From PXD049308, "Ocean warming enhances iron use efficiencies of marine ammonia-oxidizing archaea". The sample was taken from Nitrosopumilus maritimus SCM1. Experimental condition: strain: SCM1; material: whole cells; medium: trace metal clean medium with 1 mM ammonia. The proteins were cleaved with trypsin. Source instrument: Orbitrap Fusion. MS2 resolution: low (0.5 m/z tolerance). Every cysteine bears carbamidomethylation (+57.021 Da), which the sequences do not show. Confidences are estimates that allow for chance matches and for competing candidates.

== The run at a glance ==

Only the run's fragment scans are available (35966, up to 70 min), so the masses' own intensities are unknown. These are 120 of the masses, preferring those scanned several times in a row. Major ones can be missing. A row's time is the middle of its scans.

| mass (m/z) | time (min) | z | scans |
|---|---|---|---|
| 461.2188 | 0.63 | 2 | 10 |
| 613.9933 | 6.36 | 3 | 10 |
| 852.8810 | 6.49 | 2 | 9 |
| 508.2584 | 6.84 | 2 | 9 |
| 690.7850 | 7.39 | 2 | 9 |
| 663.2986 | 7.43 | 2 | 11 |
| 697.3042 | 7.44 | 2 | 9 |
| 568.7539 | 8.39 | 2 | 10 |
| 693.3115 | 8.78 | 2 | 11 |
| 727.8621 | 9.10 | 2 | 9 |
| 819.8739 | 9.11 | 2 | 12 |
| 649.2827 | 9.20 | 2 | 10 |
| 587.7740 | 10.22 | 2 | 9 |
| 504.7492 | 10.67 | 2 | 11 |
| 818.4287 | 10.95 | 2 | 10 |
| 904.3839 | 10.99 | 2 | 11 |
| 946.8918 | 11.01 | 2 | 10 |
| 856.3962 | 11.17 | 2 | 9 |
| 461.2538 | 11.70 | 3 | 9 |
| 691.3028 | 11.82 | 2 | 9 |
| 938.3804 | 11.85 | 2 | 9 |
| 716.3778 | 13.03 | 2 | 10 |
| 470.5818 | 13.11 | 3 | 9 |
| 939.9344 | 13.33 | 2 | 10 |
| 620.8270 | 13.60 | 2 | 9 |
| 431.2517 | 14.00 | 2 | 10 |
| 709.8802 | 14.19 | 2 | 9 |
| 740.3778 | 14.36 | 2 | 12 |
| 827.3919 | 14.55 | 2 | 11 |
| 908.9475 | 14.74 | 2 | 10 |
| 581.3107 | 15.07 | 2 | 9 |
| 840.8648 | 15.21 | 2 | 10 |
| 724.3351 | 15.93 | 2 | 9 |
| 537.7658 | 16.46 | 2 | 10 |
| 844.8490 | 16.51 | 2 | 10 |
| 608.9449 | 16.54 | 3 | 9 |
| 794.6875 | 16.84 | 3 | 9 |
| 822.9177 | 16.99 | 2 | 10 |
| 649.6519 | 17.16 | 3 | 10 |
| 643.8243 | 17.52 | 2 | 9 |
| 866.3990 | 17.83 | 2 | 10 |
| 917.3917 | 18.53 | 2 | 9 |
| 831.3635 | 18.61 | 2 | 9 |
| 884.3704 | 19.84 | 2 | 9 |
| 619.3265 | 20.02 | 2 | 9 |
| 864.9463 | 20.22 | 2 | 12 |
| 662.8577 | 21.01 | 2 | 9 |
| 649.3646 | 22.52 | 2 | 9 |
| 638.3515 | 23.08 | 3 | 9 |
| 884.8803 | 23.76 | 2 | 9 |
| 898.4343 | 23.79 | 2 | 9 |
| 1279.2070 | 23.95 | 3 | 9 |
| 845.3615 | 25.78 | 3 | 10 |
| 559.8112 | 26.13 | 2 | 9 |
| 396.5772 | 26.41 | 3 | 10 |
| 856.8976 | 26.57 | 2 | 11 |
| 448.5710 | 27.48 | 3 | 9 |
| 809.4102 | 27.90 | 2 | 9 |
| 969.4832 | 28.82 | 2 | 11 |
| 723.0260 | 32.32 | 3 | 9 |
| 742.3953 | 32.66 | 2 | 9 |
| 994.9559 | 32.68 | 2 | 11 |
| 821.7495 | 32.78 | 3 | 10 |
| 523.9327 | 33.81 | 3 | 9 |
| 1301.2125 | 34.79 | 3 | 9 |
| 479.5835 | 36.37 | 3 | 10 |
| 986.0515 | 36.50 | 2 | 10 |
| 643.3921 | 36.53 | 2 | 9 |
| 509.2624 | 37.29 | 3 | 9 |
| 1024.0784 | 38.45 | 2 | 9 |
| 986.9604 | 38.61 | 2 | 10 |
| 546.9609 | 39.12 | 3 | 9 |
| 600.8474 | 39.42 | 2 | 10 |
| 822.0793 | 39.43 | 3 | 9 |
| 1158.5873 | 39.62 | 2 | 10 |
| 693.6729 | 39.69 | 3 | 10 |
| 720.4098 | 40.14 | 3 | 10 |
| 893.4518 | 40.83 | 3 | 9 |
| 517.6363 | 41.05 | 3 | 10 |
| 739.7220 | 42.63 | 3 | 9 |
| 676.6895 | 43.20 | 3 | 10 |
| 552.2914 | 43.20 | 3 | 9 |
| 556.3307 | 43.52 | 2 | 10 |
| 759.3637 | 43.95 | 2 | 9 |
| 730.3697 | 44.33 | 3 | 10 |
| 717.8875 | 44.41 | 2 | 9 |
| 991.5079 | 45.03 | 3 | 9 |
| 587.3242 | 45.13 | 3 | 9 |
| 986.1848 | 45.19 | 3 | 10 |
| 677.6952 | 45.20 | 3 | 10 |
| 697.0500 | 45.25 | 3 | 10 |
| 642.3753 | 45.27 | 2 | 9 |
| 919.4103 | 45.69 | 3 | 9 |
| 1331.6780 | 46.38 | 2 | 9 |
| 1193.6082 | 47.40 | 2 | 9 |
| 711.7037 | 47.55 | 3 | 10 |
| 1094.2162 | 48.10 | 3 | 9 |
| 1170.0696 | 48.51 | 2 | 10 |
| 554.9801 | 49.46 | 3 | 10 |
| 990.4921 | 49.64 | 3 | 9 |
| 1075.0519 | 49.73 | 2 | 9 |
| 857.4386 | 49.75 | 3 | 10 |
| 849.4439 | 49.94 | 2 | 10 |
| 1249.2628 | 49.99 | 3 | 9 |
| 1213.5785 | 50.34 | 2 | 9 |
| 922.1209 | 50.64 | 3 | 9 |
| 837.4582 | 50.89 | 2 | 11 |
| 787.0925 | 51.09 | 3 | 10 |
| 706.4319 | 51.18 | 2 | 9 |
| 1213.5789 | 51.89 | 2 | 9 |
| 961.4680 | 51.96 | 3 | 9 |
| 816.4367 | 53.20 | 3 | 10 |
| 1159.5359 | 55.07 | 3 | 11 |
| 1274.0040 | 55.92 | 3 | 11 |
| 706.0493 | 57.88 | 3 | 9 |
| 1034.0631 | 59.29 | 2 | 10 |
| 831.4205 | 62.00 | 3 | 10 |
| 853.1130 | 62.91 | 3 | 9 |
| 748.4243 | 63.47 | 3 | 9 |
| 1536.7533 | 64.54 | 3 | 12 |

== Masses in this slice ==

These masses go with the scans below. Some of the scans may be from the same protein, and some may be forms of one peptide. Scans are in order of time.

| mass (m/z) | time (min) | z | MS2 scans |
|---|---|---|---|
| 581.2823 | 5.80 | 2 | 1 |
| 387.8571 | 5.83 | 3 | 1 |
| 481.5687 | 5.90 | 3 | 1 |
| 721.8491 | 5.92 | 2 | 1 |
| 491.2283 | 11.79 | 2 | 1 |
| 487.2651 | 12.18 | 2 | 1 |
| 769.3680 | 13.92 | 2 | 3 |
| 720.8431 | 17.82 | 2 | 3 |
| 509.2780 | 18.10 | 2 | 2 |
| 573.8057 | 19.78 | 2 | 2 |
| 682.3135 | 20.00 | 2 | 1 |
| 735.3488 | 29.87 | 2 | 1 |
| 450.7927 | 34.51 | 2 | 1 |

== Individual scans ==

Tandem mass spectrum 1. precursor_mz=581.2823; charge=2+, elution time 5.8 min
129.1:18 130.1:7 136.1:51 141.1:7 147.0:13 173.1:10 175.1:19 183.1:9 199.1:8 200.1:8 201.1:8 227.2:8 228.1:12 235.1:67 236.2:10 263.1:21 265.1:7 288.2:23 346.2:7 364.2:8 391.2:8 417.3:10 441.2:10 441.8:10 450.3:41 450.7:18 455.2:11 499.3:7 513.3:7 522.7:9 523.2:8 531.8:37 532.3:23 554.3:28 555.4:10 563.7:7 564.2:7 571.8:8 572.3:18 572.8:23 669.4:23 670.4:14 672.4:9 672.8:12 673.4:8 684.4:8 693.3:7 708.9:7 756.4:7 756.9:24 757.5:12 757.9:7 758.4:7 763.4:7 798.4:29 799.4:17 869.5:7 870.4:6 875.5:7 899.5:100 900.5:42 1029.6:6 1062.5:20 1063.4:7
Proposed peptide: VYTEDHEIR
Reliability: almost certain
Peak labels: 136.1: imm(Y) | 175.1: y1 | 235.1: a2 | 263.1: b2 | 288.2: y2 | 346.2: b3-H2O | 364.2: b3 | 417.3: y3 | 441.2: y7-H2O^2 | 450.3: y7^2 | 522.7: y8-H2O^2 | 531.8: y8^2 | 554.3: y4 | 555.4: y4+i | 572.3: p-H2O^2 | 669.4: y5 | 798.4: y6 | 799.4: y6+i | 899.5: y7 | 900.5: y7+i | 1062.5: y8 | 1063.4: y8+i

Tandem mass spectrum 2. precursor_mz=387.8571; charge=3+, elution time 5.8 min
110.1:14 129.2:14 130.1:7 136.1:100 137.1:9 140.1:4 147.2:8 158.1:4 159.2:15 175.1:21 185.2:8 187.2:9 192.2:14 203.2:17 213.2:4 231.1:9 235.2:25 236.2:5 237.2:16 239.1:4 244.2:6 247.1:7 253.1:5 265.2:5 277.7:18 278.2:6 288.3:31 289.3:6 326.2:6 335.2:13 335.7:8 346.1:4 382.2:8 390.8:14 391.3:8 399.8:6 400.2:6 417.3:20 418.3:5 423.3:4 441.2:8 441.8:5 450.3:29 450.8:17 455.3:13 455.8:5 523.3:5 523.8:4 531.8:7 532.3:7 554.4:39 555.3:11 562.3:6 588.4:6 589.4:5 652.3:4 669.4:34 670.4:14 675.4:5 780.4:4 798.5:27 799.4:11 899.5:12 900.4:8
The same neutral mass as scan 1, in a different charge state and at about the same time. The peaks in common include scan 1's y2, y3, y4, y5, y6, y7, y7^2 and y8^2.
Proposed peptide: VYTEDHEIR
Reliability: almost certain
Peak labels: 110.1: imm(H) | 136.1: imm(Y) | 158.1: y1-NH3 | 175.1: y1 | 235.2: a2 | 247.1: b4^2 | 277.7: y4^2 | 288.3: y2 | 335.2: y5^2 | 346.1: b3-H2O | 382.2: p-H2O^3 | 390.8: y6-H2O^2 | 399.8: y6^2 | 417.3: y3 | 418.3: y3+i | 441.2: y7-H2O^2 | 450.3: y7^2 | 531.8: y8^2 | 554.4: y4 | 555.3: y4+i | 652.3: y5-NH3 | 669.4: y5 | 670.4: y5+i | 780.4: y6-H2O | 798.5: y6 | 799.4: y6+i | 899.5: y7 | 900.4: y7+i

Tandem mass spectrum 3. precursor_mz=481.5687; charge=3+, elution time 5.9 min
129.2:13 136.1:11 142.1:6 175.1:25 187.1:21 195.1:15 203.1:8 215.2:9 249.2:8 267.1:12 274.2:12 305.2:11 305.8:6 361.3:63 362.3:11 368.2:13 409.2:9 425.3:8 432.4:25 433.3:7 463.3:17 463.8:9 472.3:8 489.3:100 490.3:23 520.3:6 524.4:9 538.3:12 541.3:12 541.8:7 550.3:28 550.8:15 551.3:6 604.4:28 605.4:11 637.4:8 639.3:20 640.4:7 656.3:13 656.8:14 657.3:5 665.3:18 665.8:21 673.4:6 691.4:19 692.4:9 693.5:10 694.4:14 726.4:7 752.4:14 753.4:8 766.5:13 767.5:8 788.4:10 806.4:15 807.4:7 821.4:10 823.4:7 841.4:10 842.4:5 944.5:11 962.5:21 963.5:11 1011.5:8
Proposed peptide: ITEHGVDSDGASVR
Reliability: almost certain
Peak labels: 175.1: y1 | 187.1: a2 | 215.2: b2 | 274.2: y2 | 361.3: y3 | 362.3: y3+i | 432.4: y4 | 433.3: y4+i | 463.3: b4-H2O | 472.3: y5-NH3 | 489.3: y5 | 490.3: y5+i | 520.3: b5-H2O | 538.3: b5 | 550.3: y11^2 | 604.4: y6 | 605.4: y6+i | 637.4: b6 | 665.3: y13^2 | 673.4: y7-H2O | 691.4: y7 | 692.4: y7+i | 752.4: b7 | 753.4: b7+i | 788.4: y8-H2O | 806.4: y8 | 807.4: y8+i | 821.4: b8-H2O | 944.5: y10-H2O | 962.5: y10 | 963.5: y10+i | 1011.5: b10

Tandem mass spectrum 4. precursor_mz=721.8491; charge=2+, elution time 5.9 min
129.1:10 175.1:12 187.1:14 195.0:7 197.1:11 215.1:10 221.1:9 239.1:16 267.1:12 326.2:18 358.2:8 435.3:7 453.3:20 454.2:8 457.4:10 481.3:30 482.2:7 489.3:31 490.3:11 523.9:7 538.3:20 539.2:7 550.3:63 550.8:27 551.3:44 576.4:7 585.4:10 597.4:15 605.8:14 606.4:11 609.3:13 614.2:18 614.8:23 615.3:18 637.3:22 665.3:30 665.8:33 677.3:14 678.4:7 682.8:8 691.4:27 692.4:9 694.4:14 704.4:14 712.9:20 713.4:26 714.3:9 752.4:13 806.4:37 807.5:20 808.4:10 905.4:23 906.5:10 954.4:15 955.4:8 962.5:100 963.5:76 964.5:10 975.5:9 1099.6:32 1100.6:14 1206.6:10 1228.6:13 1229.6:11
Same neutral mass as scan 3, in a different charge state and at about the same time. The peaks in common include that scan's b7, y1, y5, y7, y8, y10, y11^2 and y13^2.
Proposed peptide: ITEHGVDSDGASVR
Reliability: almost certain
Peak labels: 175.1: y1 | 187.1: a2 | 197.1: b2-H2O | 215.1: b2 | 326.2: b3-H2O | 453.3: a4 or y9^2 | 481.3: b4 | 482.2: b4+i | 489.3: y5 | 490.3: y5+i | 538.3: b5 | 539.2: b5+i | 550.3: y11^2 | 576.4: b12-H2O^2 | 585.4: b12^2 | 609.3: a6 | 614.8: y12^2 | 637.3: b6 | 665.8: y13^2 | 691.4: y7 | 692.4: y7+i | 712.9: p-H2O^2 | 752.4: b7 | 806.4: y8 | 807.5: y8+i | 905.4: y9 | 906.5: y9+i | 954.4: b9 | 955.4: b9+i | 962.5: y10 | 963.5: y10+i | 1099.6: y11 | 1100.6: y11+i | 1228.6: y12 | 1229.6: y12+i

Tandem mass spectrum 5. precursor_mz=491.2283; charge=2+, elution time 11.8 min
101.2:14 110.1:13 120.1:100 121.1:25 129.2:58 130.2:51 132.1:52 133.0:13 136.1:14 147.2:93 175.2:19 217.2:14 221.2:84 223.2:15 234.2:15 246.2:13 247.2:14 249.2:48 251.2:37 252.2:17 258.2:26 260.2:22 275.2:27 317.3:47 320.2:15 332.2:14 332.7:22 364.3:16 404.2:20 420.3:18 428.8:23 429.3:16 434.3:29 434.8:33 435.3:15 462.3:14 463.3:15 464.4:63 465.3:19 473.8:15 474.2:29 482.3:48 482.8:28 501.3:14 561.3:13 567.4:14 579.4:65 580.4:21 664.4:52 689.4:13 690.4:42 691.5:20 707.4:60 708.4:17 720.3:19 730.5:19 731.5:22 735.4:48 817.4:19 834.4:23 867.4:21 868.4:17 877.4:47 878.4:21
Proposed peptide: NCQDFGIK
Reliability: almost certain
Peak labels: 120.1: imm(F) | 129.2: y1-H2O | 147.2: y1 | 247.2: a2 | 258.2: b2-NH3 | 260.2: y2 | 275.2: b2 | 317.3: y3 | 434.3: y7^2 | 464.4: y4 | 465.3: y4+i | 482.3: p-H2O^2 | 579.4: y5 | 580.4: y5+i | 689.4: y6-H2O | 707.4: y6 | 708.4: y6+i | 817.4: b7-H2O | 867.4: y7

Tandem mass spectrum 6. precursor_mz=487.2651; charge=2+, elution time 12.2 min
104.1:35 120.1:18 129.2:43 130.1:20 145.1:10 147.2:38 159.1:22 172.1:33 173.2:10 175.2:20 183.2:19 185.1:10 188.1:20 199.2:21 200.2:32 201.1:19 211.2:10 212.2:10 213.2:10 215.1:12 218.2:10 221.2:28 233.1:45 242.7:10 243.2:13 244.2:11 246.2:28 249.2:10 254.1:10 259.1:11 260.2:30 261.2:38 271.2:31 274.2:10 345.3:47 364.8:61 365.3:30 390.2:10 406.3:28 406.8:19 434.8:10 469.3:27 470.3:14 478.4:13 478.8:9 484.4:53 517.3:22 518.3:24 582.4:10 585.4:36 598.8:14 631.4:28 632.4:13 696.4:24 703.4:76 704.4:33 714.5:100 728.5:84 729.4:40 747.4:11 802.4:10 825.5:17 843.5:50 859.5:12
Proposed peptide: SGTPIEEIK
Reliability: almost certain
Peak labels: 129.2: y1-H2O | 145.1: b2 | 147.2: y1 | 218.2: a3 | 243.2: y2-NH3 | 246.2: b3 | 260.2: y2 | 364.8: y6^2 | 478.4: p-H2O^2 | 518.3: y4 | 585.4: b6 | 631.4: y5 | 632.4: y5+i | 696.4: b7-H2O | 714.5: b7 | 728.5: y6 | 729.4: y6+i

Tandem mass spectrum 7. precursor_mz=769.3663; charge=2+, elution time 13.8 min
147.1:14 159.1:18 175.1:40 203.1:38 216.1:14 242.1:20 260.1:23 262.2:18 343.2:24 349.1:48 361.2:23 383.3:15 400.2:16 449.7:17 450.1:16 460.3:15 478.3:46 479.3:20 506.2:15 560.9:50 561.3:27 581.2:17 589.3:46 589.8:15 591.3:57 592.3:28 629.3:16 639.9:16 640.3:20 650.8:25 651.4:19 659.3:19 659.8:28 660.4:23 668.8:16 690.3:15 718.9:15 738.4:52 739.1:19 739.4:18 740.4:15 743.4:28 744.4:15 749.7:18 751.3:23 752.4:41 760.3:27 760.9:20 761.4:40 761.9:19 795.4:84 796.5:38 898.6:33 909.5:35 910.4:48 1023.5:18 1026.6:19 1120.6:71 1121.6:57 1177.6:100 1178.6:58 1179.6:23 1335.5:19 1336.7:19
Proposed peptide: TTGTGPNNGFLESSR
Reliability: almost certain
Peak labels: 175.1: y1 or a2 | 203.1: b2 | 242.1: b3-H2O | 260.1: b3 | 262.2: y2 | 343.2: b4-H2O | 349.1: y3 | 361.2: b4 | 400.2: b5-H2O | 460.3: y4-H2O | 478.3: y4 | 560.9: y10^2 | 589.3: y11^2 | 591.3: y5 | 592.3: y5+i | 629.3: b7 | 639.9: y12^2 | 718.9: y14^2 | 738.4: y6 | 743.4: b8 | 744.4: b8+i | 760.3: p-H2O^2 | 795.4: y7 | 796.5: y7+i | 909.5: y8 | 1023.5: y9 | 1120.6: y10 | 1121.6: y10+i | 1177.6: y11 | 1178.6: y11+i | 1335.5: y13 | 1336.7: y13+i

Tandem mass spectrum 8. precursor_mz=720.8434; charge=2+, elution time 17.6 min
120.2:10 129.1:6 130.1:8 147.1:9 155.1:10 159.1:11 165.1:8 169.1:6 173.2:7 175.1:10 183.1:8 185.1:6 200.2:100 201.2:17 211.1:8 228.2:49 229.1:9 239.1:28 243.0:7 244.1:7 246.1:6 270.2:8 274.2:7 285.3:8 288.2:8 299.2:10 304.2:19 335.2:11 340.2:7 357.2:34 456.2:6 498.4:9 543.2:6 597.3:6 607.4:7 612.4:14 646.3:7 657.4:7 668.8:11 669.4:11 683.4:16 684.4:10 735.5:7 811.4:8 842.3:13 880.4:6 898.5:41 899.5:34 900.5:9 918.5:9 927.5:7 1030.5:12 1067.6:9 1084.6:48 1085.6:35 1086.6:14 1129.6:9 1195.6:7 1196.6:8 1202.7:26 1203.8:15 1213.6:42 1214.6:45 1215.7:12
Proposed peptide: NIEWSQANYSTK
Reliability: almost certain
Peak labels: 129.1: y1-H2O | 130.1: y1-NH3 | 147.1: y1 | 159.1: imm(W) | 200.2: a2 | 211.1: b2-NH3 | 228.2: b2 | 335.2: y3 | 340.2: b3-NH3 | 357.2: b3 | 498.4: y4 | 543.2: b4 | 607.4: y10^2 | 612.4: y5 or b5-H2O | 683.4: y6 | 811.4: y7 | 880.4: y8-H2O | 898.5: y8 | 1067.6: y9-NH3 | 1084.6: y9 | 1085.6: y9+i | 1195.6: y10-H2O | 1196.6: y10-NH3 | 1213.6: y10

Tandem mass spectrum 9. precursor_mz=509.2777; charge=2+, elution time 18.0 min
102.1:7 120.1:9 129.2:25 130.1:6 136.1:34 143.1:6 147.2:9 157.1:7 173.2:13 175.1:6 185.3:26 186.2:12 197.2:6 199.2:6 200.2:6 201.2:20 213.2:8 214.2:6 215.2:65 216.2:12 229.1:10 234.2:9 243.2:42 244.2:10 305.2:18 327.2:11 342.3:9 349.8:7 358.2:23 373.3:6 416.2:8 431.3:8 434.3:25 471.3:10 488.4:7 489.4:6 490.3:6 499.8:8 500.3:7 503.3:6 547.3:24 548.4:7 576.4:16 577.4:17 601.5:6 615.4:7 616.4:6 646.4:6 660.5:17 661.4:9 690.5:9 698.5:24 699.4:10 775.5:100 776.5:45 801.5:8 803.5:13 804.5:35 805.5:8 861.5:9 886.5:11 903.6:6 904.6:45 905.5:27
Proposed peptide: LEDLIEASK
Reliability: almost certain
Peak labels: 129.2: y1-H2O | 147.2: y1 | 215.2: a2 | 234.2: y2 | 243.2: b2 | 305.2: y3 | 358.2: b3 | 416.2: y4-H2O | 434.3: y4 | 471.3: b4 | 500.3: p-H2O^2 | 547.3: y5 | 548.4: y5+i | 660.5: y6 | 661.4: y6+i | 775.5: y7 | 776.5: y7+i | 886.5: y8-H2O | 904.6: y8 | 905.5: y8+i

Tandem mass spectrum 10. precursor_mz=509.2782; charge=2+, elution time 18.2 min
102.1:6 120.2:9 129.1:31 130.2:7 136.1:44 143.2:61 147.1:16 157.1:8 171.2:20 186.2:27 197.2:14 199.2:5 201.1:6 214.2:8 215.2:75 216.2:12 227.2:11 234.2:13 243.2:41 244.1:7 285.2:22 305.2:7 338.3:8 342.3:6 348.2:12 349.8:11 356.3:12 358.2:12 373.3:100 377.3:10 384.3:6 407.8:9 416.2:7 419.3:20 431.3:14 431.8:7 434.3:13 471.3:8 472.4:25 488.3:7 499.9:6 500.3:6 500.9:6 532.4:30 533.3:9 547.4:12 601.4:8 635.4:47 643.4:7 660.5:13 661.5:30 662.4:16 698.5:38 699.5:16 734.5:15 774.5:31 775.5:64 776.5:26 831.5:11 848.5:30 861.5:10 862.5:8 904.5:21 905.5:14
The same precursor as scan 9 and at about the same time. The peaks in common include that scan's y1, y2, y3, y4, y5, y6, y7 and y8.
Proposed peptide: LEDLIEASK
Reliability: almost certain
Peak labels: 129.1: y1-H2O | 147.1: y1 | 215.2: a2 | 234.2: y2 | 243.2: b2 | 305.2: y3 | 358.2: b3 | 416.2: y4-H2O | 434.3: y4 | 471.3: b4 | 500.3: p-H2O^2 | 547.4: y5 | 643.4: y6-NH3 | 660.5: y6 | 775.5: y7 | 776.5: y7+i | 904.5: y8 | 905.5: y8+i

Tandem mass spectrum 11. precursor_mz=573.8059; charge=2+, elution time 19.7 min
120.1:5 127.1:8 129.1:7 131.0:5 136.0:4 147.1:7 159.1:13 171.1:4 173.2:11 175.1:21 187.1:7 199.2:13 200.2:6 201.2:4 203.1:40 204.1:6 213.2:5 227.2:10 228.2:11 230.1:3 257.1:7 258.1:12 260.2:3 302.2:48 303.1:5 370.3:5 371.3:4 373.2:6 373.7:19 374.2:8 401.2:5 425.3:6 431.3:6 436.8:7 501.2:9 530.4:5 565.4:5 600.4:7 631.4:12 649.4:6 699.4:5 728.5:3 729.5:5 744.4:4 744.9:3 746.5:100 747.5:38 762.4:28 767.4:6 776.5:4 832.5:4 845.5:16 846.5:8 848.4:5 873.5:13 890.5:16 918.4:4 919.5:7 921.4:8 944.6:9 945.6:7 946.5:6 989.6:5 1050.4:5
Proposed peptide: AMVVPGSQMVK
Reliability: almost certain
Peak labels: 129.1: y1-H2O | 147.1: y1 | 175.1: a2 | 203.1: b2 | 228.2: y2-H2O | 302.2: b3 | 373.2: a4 | 373.7: y7^2 | 401.2: b4 | 631.4: y6-H2O | 649.4: y6 | 746.5: y7 | 747.5: y7+i | 845.5: y8 | 846.5: y8+i | 873.5: a9 | 944.6: y9 | 945.6: y9+i

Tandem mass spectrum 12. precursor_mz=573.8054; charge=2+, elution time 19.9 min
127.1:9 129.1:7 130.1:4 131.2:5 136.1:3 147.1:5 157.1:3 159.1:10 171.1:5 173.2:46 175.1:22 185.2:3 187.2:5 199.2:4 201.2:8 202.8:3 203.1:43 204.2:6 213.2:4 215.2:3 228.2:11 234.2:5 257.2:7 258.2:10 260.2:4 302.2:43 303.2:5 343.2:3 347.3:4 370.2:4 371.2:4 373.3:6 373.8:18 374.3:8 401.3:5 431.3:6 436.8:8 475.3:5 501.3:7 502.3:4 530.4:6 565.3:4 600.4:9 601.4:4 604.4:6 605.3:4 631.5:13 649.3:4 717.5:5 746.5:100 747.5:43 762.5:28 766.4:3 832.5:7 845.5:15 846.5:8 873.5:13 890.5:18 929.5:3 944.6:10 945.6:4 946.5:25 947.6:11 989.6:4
The same precursor as scan 11 and at about the same time. Shared peaks include scan 11's b3, b4, y1, y6, y7, y7^2, y8 and y9.
Proposed peptide: AMVVPGSQMVK
Reliability: almost certain
Peak labels: 129.1: y1-H2O | 147.1: y1 | 175.1: a2 | 185.2: b2-H2O | 203.1: b2 | 228.2: y2-H2O | 302.2: b3 | 373.3: a4 | 373.8: y7^2 | 401.3: b4 | 649.3: y6 | 746.5: y7 | 747.5: y7+i | 845.5: y8 | 846.5: y8+i | 944.6: y9 | 945.6: y9+i

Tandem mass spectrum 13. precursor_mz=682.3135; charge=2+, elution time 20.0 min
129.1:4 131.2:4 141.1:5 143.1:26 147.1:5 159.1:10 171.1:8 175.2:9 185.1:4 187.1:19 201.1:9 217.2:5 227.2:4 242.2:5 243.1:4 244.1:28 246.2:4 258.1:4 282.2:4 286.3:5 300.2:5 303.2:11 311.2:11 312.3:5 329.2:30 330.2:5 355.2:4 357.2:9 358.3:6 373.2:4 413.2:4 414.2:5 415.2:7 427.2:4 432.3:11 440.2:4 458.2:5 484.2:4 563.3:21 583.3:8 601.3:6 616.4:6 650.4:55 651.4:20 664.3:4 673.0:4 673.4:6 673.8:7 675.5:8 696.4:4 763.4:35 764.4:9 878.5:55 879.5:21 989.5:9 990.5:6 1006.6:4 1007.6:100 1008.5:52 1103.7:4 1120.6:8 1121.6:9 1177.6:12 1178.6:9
Proposed peptide: GEGIEDLSMEQR
Reliability: almost certain
Peak labels: 159.1: a2 | 175.2: y1 | 187.1: b2 | 227.2: b3-NH3 | 244.1: b3 | 286.3: y2-NH3 | 303.2: y2 | 329.2: a4 | 357.2: b4 | 414.2: y3-H2O | 415.2: y3-NH3 | 432.3: y3 | 458.2: a5 | 563.3: y4 | 583.3: b6-H2O | 601.3: b6 | 650.4: y5 | 651.4: y5+i | 673.4: p-H2O^2 | 696.4: b7-H2O | 763.4: y6 | 764.4: y6+i | 878.5: y7 | 879.5: y7+i | 989.5: y8-H2O | 1007.6: y8 | 1008.5: y8+i | 1120.6: y9 | 1177.6: y10 | 1178.6: y10+i

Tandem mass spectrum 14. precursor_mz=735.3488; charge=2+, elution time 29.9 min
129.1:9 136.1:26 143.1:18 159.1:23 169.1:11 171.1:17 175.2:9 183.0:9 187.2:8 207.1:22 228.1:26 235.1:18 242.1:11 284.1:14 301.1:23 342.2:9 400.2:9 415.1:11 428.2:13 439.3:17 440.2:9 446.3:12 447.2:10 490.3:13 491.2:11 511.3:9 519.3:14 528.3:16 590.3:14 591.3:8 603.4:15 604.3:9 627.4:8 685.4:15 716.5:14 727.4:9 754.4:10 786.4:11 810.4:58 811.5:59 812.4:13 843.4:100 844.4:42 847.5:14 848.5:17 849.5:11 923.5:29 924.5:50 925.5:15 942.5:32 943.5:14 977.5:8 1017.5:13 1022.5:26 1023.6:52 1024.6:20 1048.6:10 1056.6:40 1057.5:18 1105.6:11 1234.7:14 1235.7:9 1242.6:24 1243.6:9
Proposed peptide: INWNVGTMDYTR
Reliability: almost certain
Peak labels: 136.1: imm(Y) | 159.1: imm(W) | 175.2: y1 | 228.1: b2 | 439.3: y3 | 511.3: b4-NH3 | 528.3: b4 | 627.4: b5 | 685.4: y5 | 786.4: y6 | 843.4: y7 | 844.4: y7+i | 924.5: y8-H2O | 925.5: y8-H2O+i | 942.5: y8 | 943.5: y8+i | 1056.6: y9 | 1057.5: y9+i | 1242.6: y10 | 1243.6: y10+i

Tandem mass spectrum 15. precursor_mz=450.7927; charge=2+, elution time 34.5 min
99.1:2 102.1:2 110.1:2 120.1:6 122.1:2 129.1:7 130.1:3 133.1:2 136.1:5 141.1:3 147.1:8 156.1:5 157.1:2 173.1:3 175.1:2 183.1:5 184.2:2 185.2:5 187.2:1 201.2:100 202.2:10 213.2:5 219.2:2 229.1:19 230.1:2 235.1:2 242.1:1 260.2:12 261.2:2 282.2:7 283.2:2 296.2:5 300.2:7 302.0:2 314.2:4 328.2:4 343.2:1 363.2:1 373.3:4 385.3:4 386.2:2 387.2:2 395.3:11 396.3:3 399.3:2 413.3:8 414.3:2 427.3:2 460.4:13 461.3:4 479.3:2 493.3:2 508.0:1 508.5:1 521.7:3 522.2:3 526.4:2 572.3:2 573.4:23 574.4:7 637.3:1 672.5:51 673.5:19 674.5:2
Proposed peptide: DIVLSIIK
Reliability: almost certain
Peak labels: 129.1: y1-H2O | 147.1: y1 | 201.2: a2 | 229.1: b2 | 260.2: y2 | 300.2: a3 | 328.2: b3 | 373.3: y3 | 460.4: y4 | 461.3: y4+i | 573.4: y5 | 574.4: y5+i | 672.5: y6 | 673.5: y6+i

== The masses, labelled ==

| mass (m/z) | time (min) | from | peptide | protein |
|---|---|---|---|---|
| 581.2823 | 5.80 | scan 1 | VYTEDHEIR | Uncharacterized protein (A9A3U6) |
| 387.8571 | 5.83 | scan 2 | VYTEDHEIR | Uncharacterized protein (A9A3U6) |
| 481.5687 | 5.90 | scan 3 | ITEHGVDSDGASVR | Uncharacterized protein (A9A3U6) |
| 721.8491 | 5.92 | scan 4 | ITEHGVDSDGASVR | Uncharacterized protein (A9A3U6) |
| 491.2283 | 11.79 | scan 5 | NCQDFGIK | 3-isopropylmalate dehydratase (A9A5B9) |
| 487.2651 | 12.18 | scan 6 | SGTPIEEIK | 3-isopropylmalate dehydratase (A9A5B9) |
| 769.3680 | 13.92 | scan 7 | TTGTGPNNGFLESSR | Uncharacterized protein (A9A3U6) |
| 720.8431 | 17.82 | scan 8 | NIEWSQANYSTK | Uncharacterized protein (A9A3U6) |
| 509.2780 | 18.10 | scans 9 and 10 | LEDLIEASK | 3-isopropylmalate dehydratase (A9A5B9) |
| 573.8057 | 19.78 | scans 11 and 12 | AMVVPGSQMVK | 3-isopropylmalate dehydratase (A9A5B9) |
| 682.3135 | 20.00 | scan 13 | GEGIEDLSMEQR | 3-isopropylmalate dehydratase (A9A5B9) |
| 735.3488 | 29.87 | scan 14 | INWNVGTMDYTR | Uncharacterized protein (A9A3U6) |
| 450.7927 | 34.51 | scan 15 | DIVLSIIK | 3-isopropylmalate dehydratase (A9A5B9) |

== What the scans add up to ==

- Scans 1, 2, 3, 4, 7, 8 and 14: 5 peptides of Uncharacterized protein (Nmar_1462, A9A3U6). These scans cover residues 40-62, 99-113, 135-146 and 262-273 of its 621 residues.
- Scans 5, 6, 9, 10, 11, 12, 13 and 15: 6 peptides of 3-isopropylmalate dehydratase (Nmar_0422, A9A5B9). These scans cover residues 89-96, 184-191, 207-218, 333-341, 355-363 and 376-386 of its 471 residues.